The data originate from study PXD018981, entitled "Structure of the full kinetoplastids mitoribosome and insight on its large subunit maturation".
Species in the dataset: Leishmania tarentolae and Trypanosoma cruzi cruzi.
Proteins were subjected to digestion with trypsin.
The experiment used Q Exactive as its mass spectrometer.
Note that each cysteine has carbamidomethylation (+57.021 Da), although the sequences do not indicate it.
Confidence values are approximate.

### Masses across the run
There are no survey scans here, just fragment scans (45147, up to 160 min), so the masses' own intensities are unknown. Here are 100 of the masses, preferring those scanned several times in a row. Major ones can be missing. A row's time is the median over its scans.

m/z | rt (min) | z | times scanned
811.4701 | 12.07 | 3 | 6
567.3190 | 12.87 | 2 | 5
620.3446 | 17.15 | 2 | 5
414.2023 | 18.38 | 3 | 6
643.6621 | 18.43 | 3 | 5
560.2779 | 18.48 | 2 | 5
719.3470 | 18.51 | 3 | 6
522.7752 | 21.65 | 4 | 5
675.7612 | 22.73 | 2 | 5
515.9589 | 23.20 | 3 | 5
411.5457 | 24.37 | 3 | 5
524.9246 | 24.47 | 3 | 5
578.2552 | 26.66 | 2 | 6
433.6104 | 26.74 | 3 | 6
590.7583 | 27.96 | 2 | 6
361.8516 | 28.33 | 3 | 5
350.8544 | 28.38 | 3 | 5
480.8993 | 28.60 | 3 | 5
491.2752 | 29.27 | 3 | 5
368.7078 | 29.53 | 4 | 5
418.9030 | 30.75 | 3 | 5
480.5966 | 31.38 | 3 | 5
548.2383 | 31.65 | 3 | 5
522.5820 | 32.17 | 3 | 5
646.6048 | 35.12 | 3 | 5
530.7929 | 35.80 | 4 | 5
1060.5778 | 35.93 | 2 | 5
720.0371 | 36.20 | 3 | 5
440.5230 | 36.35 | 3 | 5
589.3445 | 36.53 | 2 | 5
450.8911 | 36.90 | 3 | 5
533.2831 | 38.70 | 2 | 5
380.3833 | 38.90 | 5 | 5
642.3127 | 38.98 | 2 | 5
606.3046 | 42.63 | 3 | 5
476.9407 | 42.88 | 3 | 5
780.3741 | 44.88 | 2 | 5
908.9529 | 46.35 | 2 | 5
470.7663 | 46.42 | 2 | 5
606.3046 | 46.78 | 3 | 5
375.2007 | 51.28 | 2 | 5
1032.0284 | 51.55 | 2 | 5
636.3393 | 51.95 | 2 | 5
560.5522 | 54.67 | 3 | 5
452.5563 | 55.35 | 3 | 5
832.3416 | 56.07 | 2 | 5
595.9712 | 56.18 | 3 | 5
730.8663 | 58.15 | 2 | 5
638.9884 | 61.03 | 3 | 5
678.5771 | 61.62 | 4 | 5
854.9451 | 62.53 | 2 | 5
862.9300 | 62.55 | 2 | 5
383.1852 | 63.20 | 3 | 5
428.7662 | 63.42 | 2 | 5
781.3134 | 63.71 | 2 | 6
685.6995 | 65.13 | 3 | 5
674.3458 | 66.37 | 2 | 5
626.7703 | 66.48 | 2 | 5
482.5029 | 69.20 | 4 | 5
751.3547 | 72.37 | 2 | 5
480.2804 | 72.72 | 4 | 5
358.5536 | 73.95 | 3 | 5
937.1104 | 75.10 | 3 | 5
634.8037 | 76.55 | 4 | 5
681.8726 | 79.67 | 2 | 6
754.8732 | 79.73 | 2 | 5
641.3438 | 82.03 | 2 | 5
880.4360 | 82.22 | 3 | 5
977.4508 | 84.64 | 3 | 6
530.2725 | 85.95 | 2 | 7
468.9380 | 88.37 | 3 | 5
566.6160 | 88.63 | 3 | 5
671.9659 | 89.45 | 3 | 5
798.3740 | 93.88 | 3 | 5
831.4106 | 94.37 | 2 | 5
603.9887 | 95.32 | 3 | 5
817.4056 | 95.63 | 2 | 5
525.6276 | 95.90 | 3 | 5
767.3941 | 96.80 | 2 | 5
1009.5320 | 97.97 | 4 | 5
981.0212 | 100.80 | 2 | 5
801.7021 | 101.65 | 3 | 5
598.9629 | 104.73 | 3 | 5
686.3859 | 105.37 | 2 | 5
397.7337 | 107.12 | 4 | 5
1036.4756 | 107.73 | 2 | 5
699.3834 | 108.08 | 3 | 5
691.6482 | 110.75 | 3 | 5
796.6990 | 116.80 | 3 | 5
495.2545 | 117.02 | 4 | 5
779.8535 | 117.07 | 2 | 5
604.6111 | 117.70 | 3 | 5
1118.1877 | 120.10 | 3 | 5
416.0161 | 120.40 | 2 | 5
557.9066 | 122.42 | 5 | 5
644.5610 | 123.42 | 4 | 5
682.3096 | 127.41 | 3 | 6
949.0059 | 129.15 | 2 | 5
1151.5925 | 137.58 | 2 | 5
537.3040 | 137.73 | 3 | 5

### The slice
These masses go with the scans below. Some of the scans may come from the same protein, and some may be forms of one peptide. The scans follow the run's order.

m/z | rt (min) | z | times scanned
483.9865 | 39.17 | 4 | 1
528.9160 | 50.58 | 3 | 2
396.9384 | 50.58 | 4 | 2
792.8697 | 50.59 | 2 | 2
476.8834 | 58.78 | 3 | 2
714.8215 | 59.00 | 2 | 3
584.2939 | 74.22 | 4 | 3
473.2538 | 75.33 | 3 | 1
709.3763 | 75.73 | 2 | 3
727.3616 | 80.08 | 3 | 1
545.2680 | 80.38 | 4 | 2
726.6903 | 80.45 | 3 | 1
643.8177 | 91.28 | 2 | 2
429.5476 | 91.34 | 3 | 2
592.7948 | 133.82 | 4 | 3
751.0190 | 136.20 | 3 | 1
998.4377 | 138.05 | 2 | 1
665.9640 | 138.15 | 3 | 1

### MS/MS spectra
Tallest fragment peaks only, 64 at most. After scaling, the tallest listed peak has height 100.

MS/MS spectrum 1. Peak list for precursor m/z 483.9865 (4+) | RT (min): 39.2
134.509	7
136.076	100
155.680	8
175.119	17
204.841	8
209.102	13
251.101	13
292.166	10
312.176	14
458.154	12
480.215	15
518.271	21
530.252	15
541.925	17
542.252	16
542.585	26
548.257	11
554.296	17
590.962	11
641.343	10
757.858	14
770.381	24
Ion assignments:
y_1 175.12
y_2 312.18
y_5 641.34
y_6 770.38
y_8^2 518.27
b_2 292.17
internal-AH 209.10
immonium Y 136.08
Best candidate: YKQDYEAHKESELHR (99%)

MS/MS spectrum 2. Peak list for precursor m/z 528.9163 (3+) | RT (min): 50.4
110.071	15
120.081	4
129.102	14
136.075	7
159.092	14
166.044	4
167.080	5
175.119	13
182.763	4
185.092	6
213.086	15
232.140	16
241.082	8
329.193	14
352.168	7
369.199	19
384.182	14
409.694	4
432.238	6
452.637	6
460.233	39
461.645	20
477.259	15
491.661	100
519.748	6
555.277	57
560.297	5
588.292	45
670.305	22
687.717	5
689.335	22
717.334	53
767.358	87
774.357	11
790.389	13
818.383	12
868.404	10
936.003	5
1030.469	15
Ion assignments:
y_1 175.12
y_2 232.14
y_3 369.20
y_4 555.28
y_5 670.31
y_6 767.36
y_6^2 384.18
y_7 868.40
b_3 329.19
b_4 460.23
b_5 588.29
b_6 717.33
b_7 818.38
b_7^2 409.69
b_9 1030.47
y_3-17 352.17
a_4 432.24
a_5 560.30
a_6 689.34
a_7 790.39
internal-PD-28 185.09
internal-PD 213.09
immonium H 110.07
immonium W 159.09
Best candidate: RATMQETPDWHGR (99%)

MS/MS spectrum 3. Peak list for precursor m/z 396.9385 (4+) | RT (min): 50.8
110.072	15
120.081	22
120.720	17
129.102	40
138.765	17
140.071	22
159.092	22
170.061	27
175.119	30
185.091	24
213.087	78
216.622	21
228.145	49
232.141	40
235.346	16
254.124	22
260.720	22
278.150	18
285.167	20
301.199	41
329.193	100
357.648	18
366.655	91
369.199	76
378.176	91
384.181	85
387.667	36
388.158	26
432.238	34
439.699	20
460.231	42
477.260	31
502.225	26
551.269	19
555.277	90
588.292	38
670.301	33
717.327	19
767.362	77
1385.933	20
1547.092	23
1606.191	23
Same neutral mass as scan 2, at another charge and at about the same time. Recurring here: scan 2's b_6, y_1, y_2, y_3, y_4, y_5, y_6 and y_6^2.
Ion assignments:
y_1 175.12
y_2 232.14
y_3 369.20
y_4 555.28
y_5 670.30
y_6 767.36
y_6^2 384.18
b_2 228.15
b_3 329.19
b_4 460.23
b_5 588.29
b_6 717.33
a_3 301.20
a_4 432.24
internal-PD-28 185.09
internal-PD 213.09
immonium H 110.07
immonium W 159.09
Best candidate: RATMQETPDWHGR (99%)

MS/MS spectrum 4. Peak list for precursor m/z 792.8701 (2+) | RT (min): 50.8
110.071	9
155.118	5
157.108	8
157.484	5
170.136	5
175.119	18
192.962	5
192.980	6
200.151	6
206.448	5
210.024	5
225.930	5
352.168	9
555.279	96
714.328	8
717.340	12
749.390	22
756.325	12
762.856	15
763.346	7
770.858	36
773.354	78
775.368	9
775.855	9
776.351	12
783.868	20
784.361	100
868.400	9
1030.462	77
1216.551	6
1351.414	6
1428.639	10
Same neutral mass as scan 3, at another charge and at about the same time. The peaks in common include scan 3's b_6, y_1 and y_4.
Ion assignments:
y_1 175.12
y_4 555.28
y_7 868.40
y_12 1428.64
b_6 717.34
b_9 1030.46
b_10 1216.55
y_1-18 157.11
y_3-17 352.17
a_2 200.15
p-18^2 783.87
p-17^2 784.36
immonium H 110.07
Best candidate: RATMQETPDWHGR (90%)

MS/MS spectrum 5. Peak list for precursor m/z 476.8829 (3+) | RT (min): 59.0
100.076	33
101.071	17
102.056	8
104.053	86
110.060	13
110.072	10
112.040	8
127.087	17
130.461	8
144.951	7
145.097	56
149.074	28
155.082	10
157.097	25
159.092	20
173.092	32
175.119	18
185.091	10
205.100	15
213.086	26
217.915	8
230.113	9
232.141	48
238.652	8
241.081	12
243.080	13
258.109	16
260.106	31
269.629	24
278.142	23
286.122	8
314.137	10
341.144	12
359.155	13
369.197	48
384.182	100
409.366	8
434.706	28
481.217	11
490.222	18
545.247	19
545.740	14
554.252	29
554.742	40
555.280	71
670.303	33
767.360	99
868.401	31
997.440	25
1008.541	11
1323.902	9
Relative to scan 3, the neutral mass is about 156.10 Da lighter. The peaks in common include scan 3's y_1, y_2, y_3, y_4, y_5, y_6 and y_6^2. Shifted by that mass: that scan's b_3 to 173.09 (b_2 here).
Ion assignments:
y_1 175.12
y_2 232.14
y_3 369.20
y_4 555.28
y_4^2 278.14
y_5 670.30
y_6 767.36
y_6^2 384.18
y_7 868.40
y_7^2 434.71
y_8 997.44
b_2 173.09
y_4-17^2 269.63
y_8-18^2 490.22
y_9-18^2 554.25
y_9-17^2 554.74
b_2-18 155.08
b_3-18 286.12
a_2 145.10
internal-PD-28 185.09
internal-PD 213.09
internal-QE-28 230.11
internal-QE 258.11
internal-MQ 260.11
internal-QET-18 341.14
internal-QET 359.16
immonium Q 101.07
immonium E 102.06
immonium M 104.05
immonium H 110.07
immonium W 159.09
Best candidate: ATMQETPDWHGR (99%)

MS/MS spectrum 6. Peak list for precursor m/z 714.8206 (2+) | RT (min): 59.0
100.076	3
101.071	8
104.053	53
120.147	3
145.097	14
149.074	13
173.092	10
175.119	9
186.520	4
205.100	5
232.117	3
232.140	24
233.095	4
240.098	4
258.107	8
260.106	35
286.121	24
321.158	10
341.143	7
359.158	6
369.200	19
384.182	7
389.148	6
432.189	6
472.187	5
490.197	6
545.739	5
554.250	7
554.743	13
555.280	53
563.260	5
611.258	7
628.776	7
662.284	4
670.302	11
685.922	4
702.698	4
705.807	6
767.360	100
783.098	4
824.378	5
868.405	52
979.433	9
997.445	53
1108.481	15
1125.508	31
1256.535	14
Same neutral mass as scan 5, in a different charge state and at about the same time. Recurring here: scan 5's y_2, y_3, y_4, y_5, y_6, y_6^2, y_7 and y_8.
Ion assignments:
y_1 175.12
y_2 232.14
y_3 369.20
y_4 555.28
y_5 670.30
y_6 767.36
y_6^2 384.18
y_7 868.41
y_8 997.45
y_9 1125.51
y_9^2 563.26
y_10 1256.54
y_10^2 628.78
b_2 173.09
b_4 432.19
b_6 662.28
y_8-18 979.43
y_9-17 1108.48
y_9-18^2 554.25
y_9-17^2 554.74
b_3-18 286.12
a_2 145.10
p-18^2 705.81
internal-TM-28 205.10
internal-TM 233.10
internal-QE-18 240.10
internal-QE 258.11
internal-MQ 260.11
internal-QET-18 341.14
internal-QET 359.16
internal-MQE 389.15
internal-TMQE 490.20
immonium Q 101.07
immonium M 104.05
Best candidate: ATMQETPDWHGR (99%)

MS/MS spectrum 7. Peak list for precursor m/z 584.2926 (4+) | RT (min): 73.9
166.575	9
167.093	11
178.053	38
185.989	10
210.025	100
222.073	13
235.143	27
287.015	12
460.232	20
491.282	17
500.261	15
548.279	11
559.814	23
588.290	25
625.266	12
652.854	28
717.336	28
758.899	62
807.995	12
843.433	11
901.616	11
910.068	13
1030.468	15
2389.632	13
Against scan 2, this peptide measures about 749.41 Da heavier. Shared peaks include scan 2's b_4, b_5, b_6 and b_9. Moved by the same mass, divided by the ion's charge: that scan's y_6^2 to 758.90 (y_13^2 here).
Ion assignments:
y_9^2 491.28
y_10^2 559.81
y_11^2 652.85
y_13^2 758.90
b_4 460.23
b_5 588.29
b_6 717.34
b_9 1030.47
Best candidate: RATMQETPDWHGRLQPPSAR (90%)

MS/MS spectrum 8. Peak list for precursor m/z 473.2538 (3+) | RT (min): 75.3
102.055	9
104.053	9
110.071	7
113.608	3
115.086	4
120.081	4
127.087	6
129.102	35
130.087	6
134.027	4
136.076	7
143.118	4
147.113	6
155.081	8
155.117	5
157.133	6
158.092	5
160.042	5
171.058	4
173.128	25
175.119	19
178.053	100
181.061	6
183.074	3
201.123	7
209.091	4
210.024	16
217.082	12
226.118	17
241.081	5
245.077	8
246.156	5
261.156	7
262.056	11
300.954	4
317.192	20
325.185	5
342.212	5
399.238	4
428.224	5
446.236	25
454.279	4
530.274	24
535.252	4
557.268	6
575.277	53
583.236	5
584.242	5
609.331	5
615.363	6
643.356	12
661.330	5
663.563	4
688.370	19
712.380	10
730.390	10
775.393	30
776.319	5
Ion assignments:
y_1 175.12
y_2 246.16
y_3 317.19
y_4 446.24
y_5 575.28
y_7 775.39
b_4 342.21
b_6 530.27
b_7 643.36
b_8 730.39
y_1-17 158.09
y_4-18 428.22
y_5-18 557.27
b_3-18^2 127.09
b_4-17 325.19
b_8-18 712.38
a_7 615.36
internal-IS-28 173.13
internal-IS 201.12
immonium E 102.06
immonium M 104.05
Best candidate: KAAAMGISLEEAAR (99%)

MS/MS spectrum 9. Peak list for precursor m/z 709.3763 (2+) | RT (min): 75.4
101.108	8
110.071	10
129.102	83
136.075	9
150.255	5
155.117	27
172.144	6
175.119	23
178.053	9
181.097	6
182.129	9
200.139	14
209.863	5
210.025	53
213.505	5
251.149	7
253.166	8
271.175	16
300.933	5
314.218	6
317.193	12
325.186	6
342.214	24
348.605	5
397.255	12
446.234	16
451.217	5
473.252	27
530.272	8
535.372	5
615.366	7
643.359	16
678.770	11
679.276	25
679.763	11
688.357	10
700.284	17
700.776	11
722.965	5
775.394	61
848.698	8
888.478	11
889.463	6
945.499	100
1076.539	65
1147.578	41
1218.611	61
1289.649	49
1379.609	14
The same neutral mass as scan 8, at another charge and at about the same time. The peaks in common include that scan's b_4, b_6, b_7, y_1, y_3, y_4 and y_7.
Ion assignments:
y_1 175.12
y_3 317.19
y_4 446.23
y_6 688.36
y_7 775.39
y_8 888.48
y_9 945.50
y_10 1076.54
y_11 1147.58
y_12 1218.61
y_13 1289.65
b_2 200.14
b_3 271.18
b_4 342.21
b_5 473.25
b_6 530.27
b_7 643.36
b_2-18 182.13
b_3-18 253.17
b_4-17 325.19
a_1 101.11
a_2 172.14
a_4 314.22
a_7 615.37
Best candidate: KAAAMGISLEEAAR (99%)

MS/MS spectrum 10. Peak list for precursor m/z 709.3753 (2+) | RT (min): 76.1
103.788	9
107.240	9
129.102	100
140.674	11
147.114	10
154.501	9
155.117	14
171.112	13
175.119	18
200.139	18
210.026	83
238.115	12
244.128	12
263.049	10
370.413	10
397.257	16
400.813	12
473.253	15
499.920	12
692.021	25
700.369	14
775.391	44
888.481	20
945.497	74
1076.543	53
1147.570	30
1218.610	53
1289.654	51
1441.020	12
The same precursor as scan 9. Shared peaks include scan 9's y_1, y_7, y_8, y_9, y_10, y_11, y_12 and y_13.
Ion assignments:
y_1 175.12
y_7 775.39
y_8 888.48
y_9 945.50
y_10 1076.54
y_11 1147.57
y_12 1218.61
y_13 1289.65
b_2 200.14
b_5 473.25
p-18^2 700.37
internal-GI 171.11
Best candidate: KAAAMGISLEEAAR (99%)

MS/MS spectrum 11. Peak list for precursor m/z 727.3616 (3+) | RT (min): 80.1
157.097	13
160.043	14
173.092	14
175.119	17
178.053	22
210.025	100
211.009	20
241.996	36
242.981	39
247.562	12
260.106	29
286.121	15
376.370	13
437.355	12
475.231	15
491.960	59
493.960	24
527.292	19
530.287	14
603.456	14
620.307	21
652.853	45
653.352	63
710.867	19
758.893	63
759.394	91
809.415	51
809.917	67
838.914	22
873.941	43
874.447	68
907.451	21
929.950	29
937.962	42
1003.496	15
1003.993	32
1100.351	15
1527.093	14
Ion assignments:
y_1 175.12
y_5 527.29
y_11^2 652.85
y_13^2 758.89
y_14^2 809.42
y_15^2 873.94
y_16^2 937.96
y_17^2 1003.50
b_2 173.09
b_3-18 286.12
y_11^2+i 653.35
y_13^2+i 759.39
y_14^2+i 809.92
y_15^2+i 874.45
y_17^2+i 1003.99
Best candidate: ATMQETPDWHGRLQPPSAR at M+2 (90%)

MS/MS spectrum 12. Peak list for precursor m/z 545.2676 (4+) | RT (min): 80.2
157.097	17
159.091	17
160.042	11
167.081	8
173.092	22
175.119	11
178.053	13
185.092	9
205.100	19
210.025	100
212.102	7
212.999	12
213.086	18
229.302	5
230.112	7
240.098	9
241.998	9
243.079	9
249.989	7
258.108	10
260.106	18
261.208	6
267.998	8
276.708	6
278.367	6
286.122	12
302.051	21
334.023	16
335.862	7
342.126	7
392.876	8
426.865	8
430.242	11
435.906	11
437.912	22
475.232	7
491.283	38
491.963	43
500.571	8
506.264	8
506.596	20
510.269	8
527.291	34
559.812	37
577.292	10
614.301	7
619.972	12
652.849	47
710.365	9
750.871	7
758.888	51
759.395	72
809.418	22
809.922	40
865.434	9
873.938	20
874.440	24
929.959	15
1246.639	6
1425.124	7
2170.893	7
Relative to scan 7, this peptide measures about 156.10 Da lighter. Shared peaks include that scan's y_9^2, y_10^2, y_11^2 and y_13^2.
Ion assignments:
y_1 175.12
y_4 430.24
y_5 527.29
y_9^2 491.28
y_10^2 559.81
y_11^2 652.85
y_12^2 710.37
y_13^2 758.89
y_13^3 506.26
y_14^2 809.42
y_15^2 873.94
b_2 173.09
y_5-17 510.27
y_15-17^2 865.43
b_3-18 286.12
immonium W 159.09
y_13^2+i 759.40
y_14^2+i 809.92
y_15^2+i 874.44
Best candidate: ATMQETPDWHGRLQPPSAR (99%)

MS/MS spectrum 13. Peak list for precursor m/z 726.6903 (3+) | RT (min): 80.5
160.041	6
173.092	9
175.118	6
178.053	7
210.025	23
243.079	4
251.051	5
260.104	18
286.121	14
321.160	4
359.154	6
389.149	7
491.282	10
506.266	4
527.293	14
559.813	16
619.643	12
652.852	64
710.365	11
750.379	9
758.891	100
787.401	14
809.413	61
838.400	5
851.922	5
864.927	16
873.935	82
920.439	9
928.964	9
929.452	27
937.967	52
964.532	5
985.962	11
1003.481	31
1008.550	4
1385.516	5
Same neutral mass as scan 12, at another charge and at about the same time. The peaks in common include that scan's y_5, y_9^2, y_10^2, y_11^2, y_12^2, y_13^2, y_14^2 and y_15^2.
Ion assignments:
y_1 175.12
y_5 527.29
y_9^2 491.28
y_10^2 559.81
y_11^2 652.85
y_12^2 710.37
y_13^2 758.89
y_14^2 809.41
y_15^2 873.94
y_16^2 937.97
y_17^2 1003.48
b_2 173.09
y_9-17 964.53
y_13-17^2 750.38
y_15-18^2 864.93
y_16-18^2 928.96
y_16-17^2 929.45
b_3-18 286.12
internal-MQ 260.10
internal-QET 359.15
internal-MQE 389.15
Best candidate: ATMQETPDWHGRLQPPSAR (99%)

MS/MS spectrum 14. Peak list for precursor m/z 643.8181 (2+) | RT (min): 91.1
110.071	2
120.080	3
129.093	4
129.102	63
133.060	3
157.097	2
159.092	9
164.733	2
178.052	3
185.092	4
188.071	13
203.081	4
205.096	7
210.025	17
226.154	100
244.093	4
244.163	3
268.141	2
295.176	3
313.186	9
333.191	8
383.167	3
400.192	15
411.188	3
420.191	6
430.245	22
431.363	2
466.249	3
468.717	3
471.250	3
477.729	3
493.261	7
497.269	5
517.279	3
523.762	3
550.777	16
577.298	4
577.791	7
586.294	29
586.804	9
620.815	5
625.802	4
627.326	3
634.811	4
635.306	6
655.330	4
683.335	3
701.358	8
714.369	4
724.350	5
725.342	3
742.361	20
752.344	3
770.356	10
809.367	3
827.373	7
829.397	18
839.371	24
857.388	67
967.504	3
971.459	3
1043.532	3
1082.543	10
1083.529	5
Ion assignments:
y_1 205.10
y_2 333.19
y_3 430.25
y_4 517.28
y_6 701.36
y_8 1043.53
y_9^2 586.29
b_2 244.09
b_3 400.19
b_5 683.34
b_6 770.36
b_7 857.39
b_8^2 477.73
b_9 1082.54
y_9-18^2 577.30
y_9-17^2 577.79
b_3-17 383.17
b_6-18 752.34
b_7-18 839.37
b_7-18^2 420.19
b_8-18^2 468.72
a_5 655.33
a_6 742.36
a_7 829.40
p-18^2 634.81
p-17^2 635.31
internal-PS-28 157.10
internal-PS 185.09
internal-PK 226.15
internal-SPK-18 295.18
internal-SPK 313.19
internal-PSSPK 497.27
immonium W 159.09
Best candidate: DQRWPSSPKW (99%)

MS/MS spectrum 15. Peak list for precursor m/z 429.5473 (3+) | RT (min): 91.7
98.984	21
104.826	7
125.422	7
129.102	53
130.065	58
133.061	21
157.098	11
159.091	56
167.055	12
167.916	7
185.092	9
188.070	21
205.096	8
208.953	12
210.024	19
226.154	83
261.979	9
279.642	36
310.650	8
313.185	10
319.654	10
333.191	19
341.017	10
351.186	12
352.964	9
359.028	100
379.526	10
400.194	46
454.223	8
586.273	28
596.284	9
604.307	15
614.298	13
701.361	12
The same neutral mass as scan 14, at another charge. Shared peaks include that scan's b_3, y_1, y_2 and y_6.
Ion assignments:
y_1 205.10
y_2 333.19
y_5 604.31
y_6 701.36
y_6^2 351.19
b_3 400.19
b_4 586.27
internal-SPK 313.19
immonium W 159.09
Best candidate: DQRWPSSPKW (99%)

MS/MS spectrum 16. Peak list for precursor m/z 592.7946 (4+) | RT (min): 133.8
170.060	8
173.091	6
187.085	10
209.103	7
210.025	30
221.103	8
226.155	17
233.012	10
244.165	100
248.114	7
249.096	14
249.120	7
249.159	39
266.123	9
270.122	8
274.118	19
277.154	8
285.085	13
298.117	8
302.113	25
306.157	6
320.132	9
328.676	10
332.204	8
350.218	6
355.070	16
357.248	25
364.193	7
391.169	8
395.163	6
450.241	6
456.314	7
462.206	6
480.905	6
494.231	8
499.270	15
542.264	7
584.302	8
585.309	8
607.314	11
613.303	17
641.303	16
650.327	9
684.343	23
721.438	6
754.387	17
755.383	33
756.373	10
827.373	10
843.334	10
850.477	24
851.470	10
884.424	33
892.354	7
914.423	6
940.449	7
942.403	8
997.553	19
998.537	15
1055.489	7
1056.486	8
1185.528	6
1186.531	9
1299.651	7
Ion assignments:
y_2 244.17
y_3 357.25
y_4 456.31
y_6 721.44
y_7 850.48
y_8 997.55
y_8^2 499.27
b_2 277.15
b_4 542.26
b_5 613.30
b_6 684.34
b_7 755.38
b_8 884.42
b_10 1185.53
y_2-18 226.16
a_2 249.16
a_5 585.31
internal-HA 209.10
internal-QH 266.12
internal-WD-28 274.12
internal-WD 302.11
internal-HVL 350.22
internal-EQH 395.16
internal-LQHA 450.24
internal-EQHV 494.23
b_10+i 1186.53
Best candidate: YLQHAAAEWDWFEQHVLPK (99%)

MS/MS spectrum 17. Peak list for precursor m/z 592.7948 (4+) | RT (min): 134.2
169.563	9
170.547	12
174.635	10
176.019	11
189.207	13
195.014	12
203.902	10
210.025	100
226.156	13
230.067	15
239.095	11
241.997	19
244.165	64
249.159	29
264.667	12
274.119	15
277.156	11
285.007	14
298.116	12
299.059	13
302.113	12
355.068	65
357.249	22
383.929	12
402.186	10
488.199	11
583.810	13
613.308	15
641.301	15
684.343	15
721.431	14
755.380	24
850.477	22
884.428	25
The same precursor as scan 16 and at about the same time. Shared peaks include scan 16's b_5, b_6, b_7, b_8, y_2, y_3, y_6 and y_7.
Ion assignments:
y_2 244.17
y_3 357.25
y_6 721.43
y_7 850.48
b_2 277.16
b_5 613.31
b_6 684.34
b_7 755.38
b_8 884.43
y_2-18 226.16
y_9-17^2 583.81
a_2 249.16
Best candidate: YLQHAAAEWDWFEQHVLPK (99%)

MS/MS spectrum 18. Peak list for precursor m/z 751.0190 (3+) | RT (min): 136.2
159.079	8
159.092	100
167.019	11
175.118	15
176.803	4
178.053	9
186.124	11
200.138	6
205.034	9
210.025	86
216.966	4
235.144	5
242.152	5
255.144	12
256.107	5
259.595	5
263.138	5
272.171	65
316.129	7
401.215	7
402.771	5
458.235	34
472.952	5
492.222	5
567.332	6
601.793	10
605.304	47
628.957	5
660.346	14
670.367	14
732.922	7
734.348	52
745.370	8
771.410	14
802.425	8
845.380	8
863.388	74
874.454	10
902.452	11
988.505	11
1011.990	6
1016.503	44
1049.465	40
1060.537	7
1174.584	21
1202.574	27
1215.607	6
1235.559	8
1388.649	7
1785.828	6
Ion assignments:
y_1 175.12
y_2 272.17
y_3 401.22
y_4 458.24
y_5 605.30
y_6 734.35
y_7 863.39
y_8 1049.47
y_9 1235.56
b_5 670.37
b_6 771.41
b_7 902.45
b_8 1016.50
b_9 1202.57
b_9^2 601.79
b_10 1388.65
y_2-17 255.14
y_7-18 845.38
a_7 874.45
a_8 988.51
a_9 1174.58
internal-WE 316.13
immonium W 159.09
Best candidate: VRWVETMNWWEEFGEPR (99%)

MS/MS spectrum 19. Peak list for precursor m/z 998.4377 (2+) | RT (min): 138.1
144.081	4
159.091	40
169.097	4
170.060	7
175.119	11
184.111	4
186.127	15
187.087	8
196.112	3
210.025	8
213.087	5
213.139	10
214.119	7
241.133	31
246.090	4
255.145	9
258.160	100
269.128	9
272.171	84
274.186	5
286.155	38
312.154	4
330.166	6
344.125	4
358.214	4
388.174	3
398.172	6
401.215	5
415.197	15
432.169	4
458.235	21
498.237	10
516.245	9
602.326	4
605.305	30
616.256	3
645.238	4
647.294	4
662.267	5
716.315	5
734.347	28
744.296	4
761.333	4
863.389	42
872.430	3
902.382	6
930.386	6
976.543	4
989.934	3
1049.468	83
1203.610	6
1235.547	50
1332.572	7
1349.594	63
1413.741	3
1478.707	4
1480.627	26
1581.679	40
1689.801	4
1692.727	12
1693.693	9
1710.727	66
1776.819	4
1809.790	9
Compared with scan 18, the neutral mass is about 255.17 Da lighter. Shared peaks include scan 18's y_2, y_3, y_4, y_5, y_6, y_7, y_8 and y_9. Moved by the same mass: scan 18's b_5 to 415.20 (b_3 here), b_6 to 516.25 (b_4 here), b_8 to 761.33 (b_6 here).
Ion assignments:
y_1 175.12
y_2 272.17
y_3 401.22
y_4 458.24
y_5 605.31
y_6 734.35
y_7 863.39
y_8 1049.47
y_9 1235.55
y_10 1349.59
y_11 1480.63
y_12 1581.68
y_13 1710.73
y_14 1809.79
b_2 286.16
b_3 415.20
b_4 516.25
b_6 761.33
y_2-17 255.15
y_10-17 1332.57
y_13-17 1693.69
b_4-18 498.24
b_6-17 744.30
b_7-17 930.39
a_2 258.16
p-17^2 989.93
internal-MN 246.09
internal-VET-18 312.15
internal-VET 330.17
internal-MNW 432.17
immonium W 159.09
Best candidate: WVETMNWWEEFGEPR (99%)

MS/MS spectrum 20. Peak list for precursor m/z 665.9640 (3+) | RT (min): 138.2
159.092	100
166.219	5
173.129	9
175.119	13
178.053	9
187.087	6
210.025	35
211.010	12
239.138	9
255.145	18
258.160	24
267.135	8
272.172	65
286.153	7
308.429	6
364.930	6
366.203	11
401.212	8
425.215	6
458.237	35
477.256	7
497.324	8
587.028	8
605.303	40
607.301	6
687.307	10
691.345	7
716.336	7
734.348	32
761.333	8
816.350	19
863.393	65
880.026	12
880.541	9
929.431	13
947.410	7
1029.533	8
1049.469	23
Same neutral mass as scan 19, at another charge and at about the same time. Shared peaks include that scan's y_1, y_2, y_3, y_4, y_5, y_6, y_7 and y_8.
Ion assignments:
y_1 175.12
y_2 272.17
y_3 401.21
y_4 458.24
y_5 605.30
y_6 734.35
y_7 863.39
y_8 1049.47
b_2 286.15
b_6 761.33
b_7 947.41
y_2-17 255.15
y_6-18 716.34
a_2 258.16
immonium W 159.09
Best candidate: WVETMNWWEEFGEPR (99%)

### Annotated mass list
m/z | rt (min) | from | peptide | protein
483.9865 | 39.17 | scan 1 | YKQDYEAHKESELHR | C2H2-type domain-containing protein (A0A2V2WH96)
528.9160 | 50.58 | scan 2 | RATMQETPDWHGR | C2H2-type domain-containing protein (A0A2V2WH96)
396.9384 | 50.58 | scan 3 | RATMQETPDWHGR | C2H2-type domain-containing protein (A0A2V2WH96)
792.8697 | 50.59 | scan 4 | RATMQETPDWHGR | C2H2-type domain-containing protein (A0A2V2WH96)
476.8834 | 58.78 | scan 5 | ATMQETPDWHGR | C2H2-type domain-containing protein (A0A2V2WH96)
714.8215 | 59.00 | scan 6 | ATMQETPDWHGR | C2H2-type domain-containing protein (A0A2V2WH96)
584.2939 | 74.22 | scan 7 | RATMQETPDWHGRLQPPSAR | C2H2-type domain-containing protein (A0A2V2WH96)
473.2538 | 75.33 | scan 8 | KAAAMGISLEEAAR | C2H2-type domain-containing protein (A0A2V2WH96)
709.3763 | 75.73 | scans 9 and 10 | KAAAMGISLEEAAR | C2H2-type domain-containing protein (A0A2V2WH96)
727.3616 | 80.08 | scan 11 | ATMQETPDWHGRLQPPSAR at M+2 | C2H2-type domain-containing protein (A0A2V2WH96)
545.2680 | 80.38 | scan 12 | ATMQETPDWHGRLQPPSAR | C2H2-type domain-containing protein (A0A2V2WH96)
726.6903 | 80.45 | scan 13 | ATMQETPDWHGRLQPPSAR | C2H2-type domain-containing protein (A0A2V2WH96)
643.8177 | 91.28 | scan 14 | DQRWPSSPKW | C2H2-type domain-containing protein (A0A2V2WH96)
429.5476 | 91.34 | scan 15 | DQRWPSSPKW | C2H2-type domain-containing protein (A0A2V2WH96)
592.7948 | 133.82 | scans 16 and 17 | YLQHAAAEWDWFEQHVLPK | C2H2-type domain-containing protein (A0A2V2WH96)
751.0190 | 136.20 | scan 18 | VRWVETMNWWEEFGEPR | C2H2-type domain-containing protein (A0A2V2WH96)
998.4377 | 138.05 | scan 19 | WVETMNWWEEFGEPR | C2H2-type domain-containing protein (A0A2V2WH96)
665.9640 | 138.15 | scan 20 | WVETMNWWEEFGEPR | C2H2-type domain-containing protein (A0A2V2WH96)

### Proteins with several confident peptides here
- Scans 1, 2, 3, 4, 5, 6, 7, 8, 9, 10, 11, 12, 13, 14, 15, 16, 17, 18, 19 and 20: 10 peptides of C2H2-type domain-containing protein (C3747_96g86, A0A2V2WH96, Trypanosoma cruzi). These scans cover residues 68-82, 85-134, 138-157 and 165-174 of its 174 residues.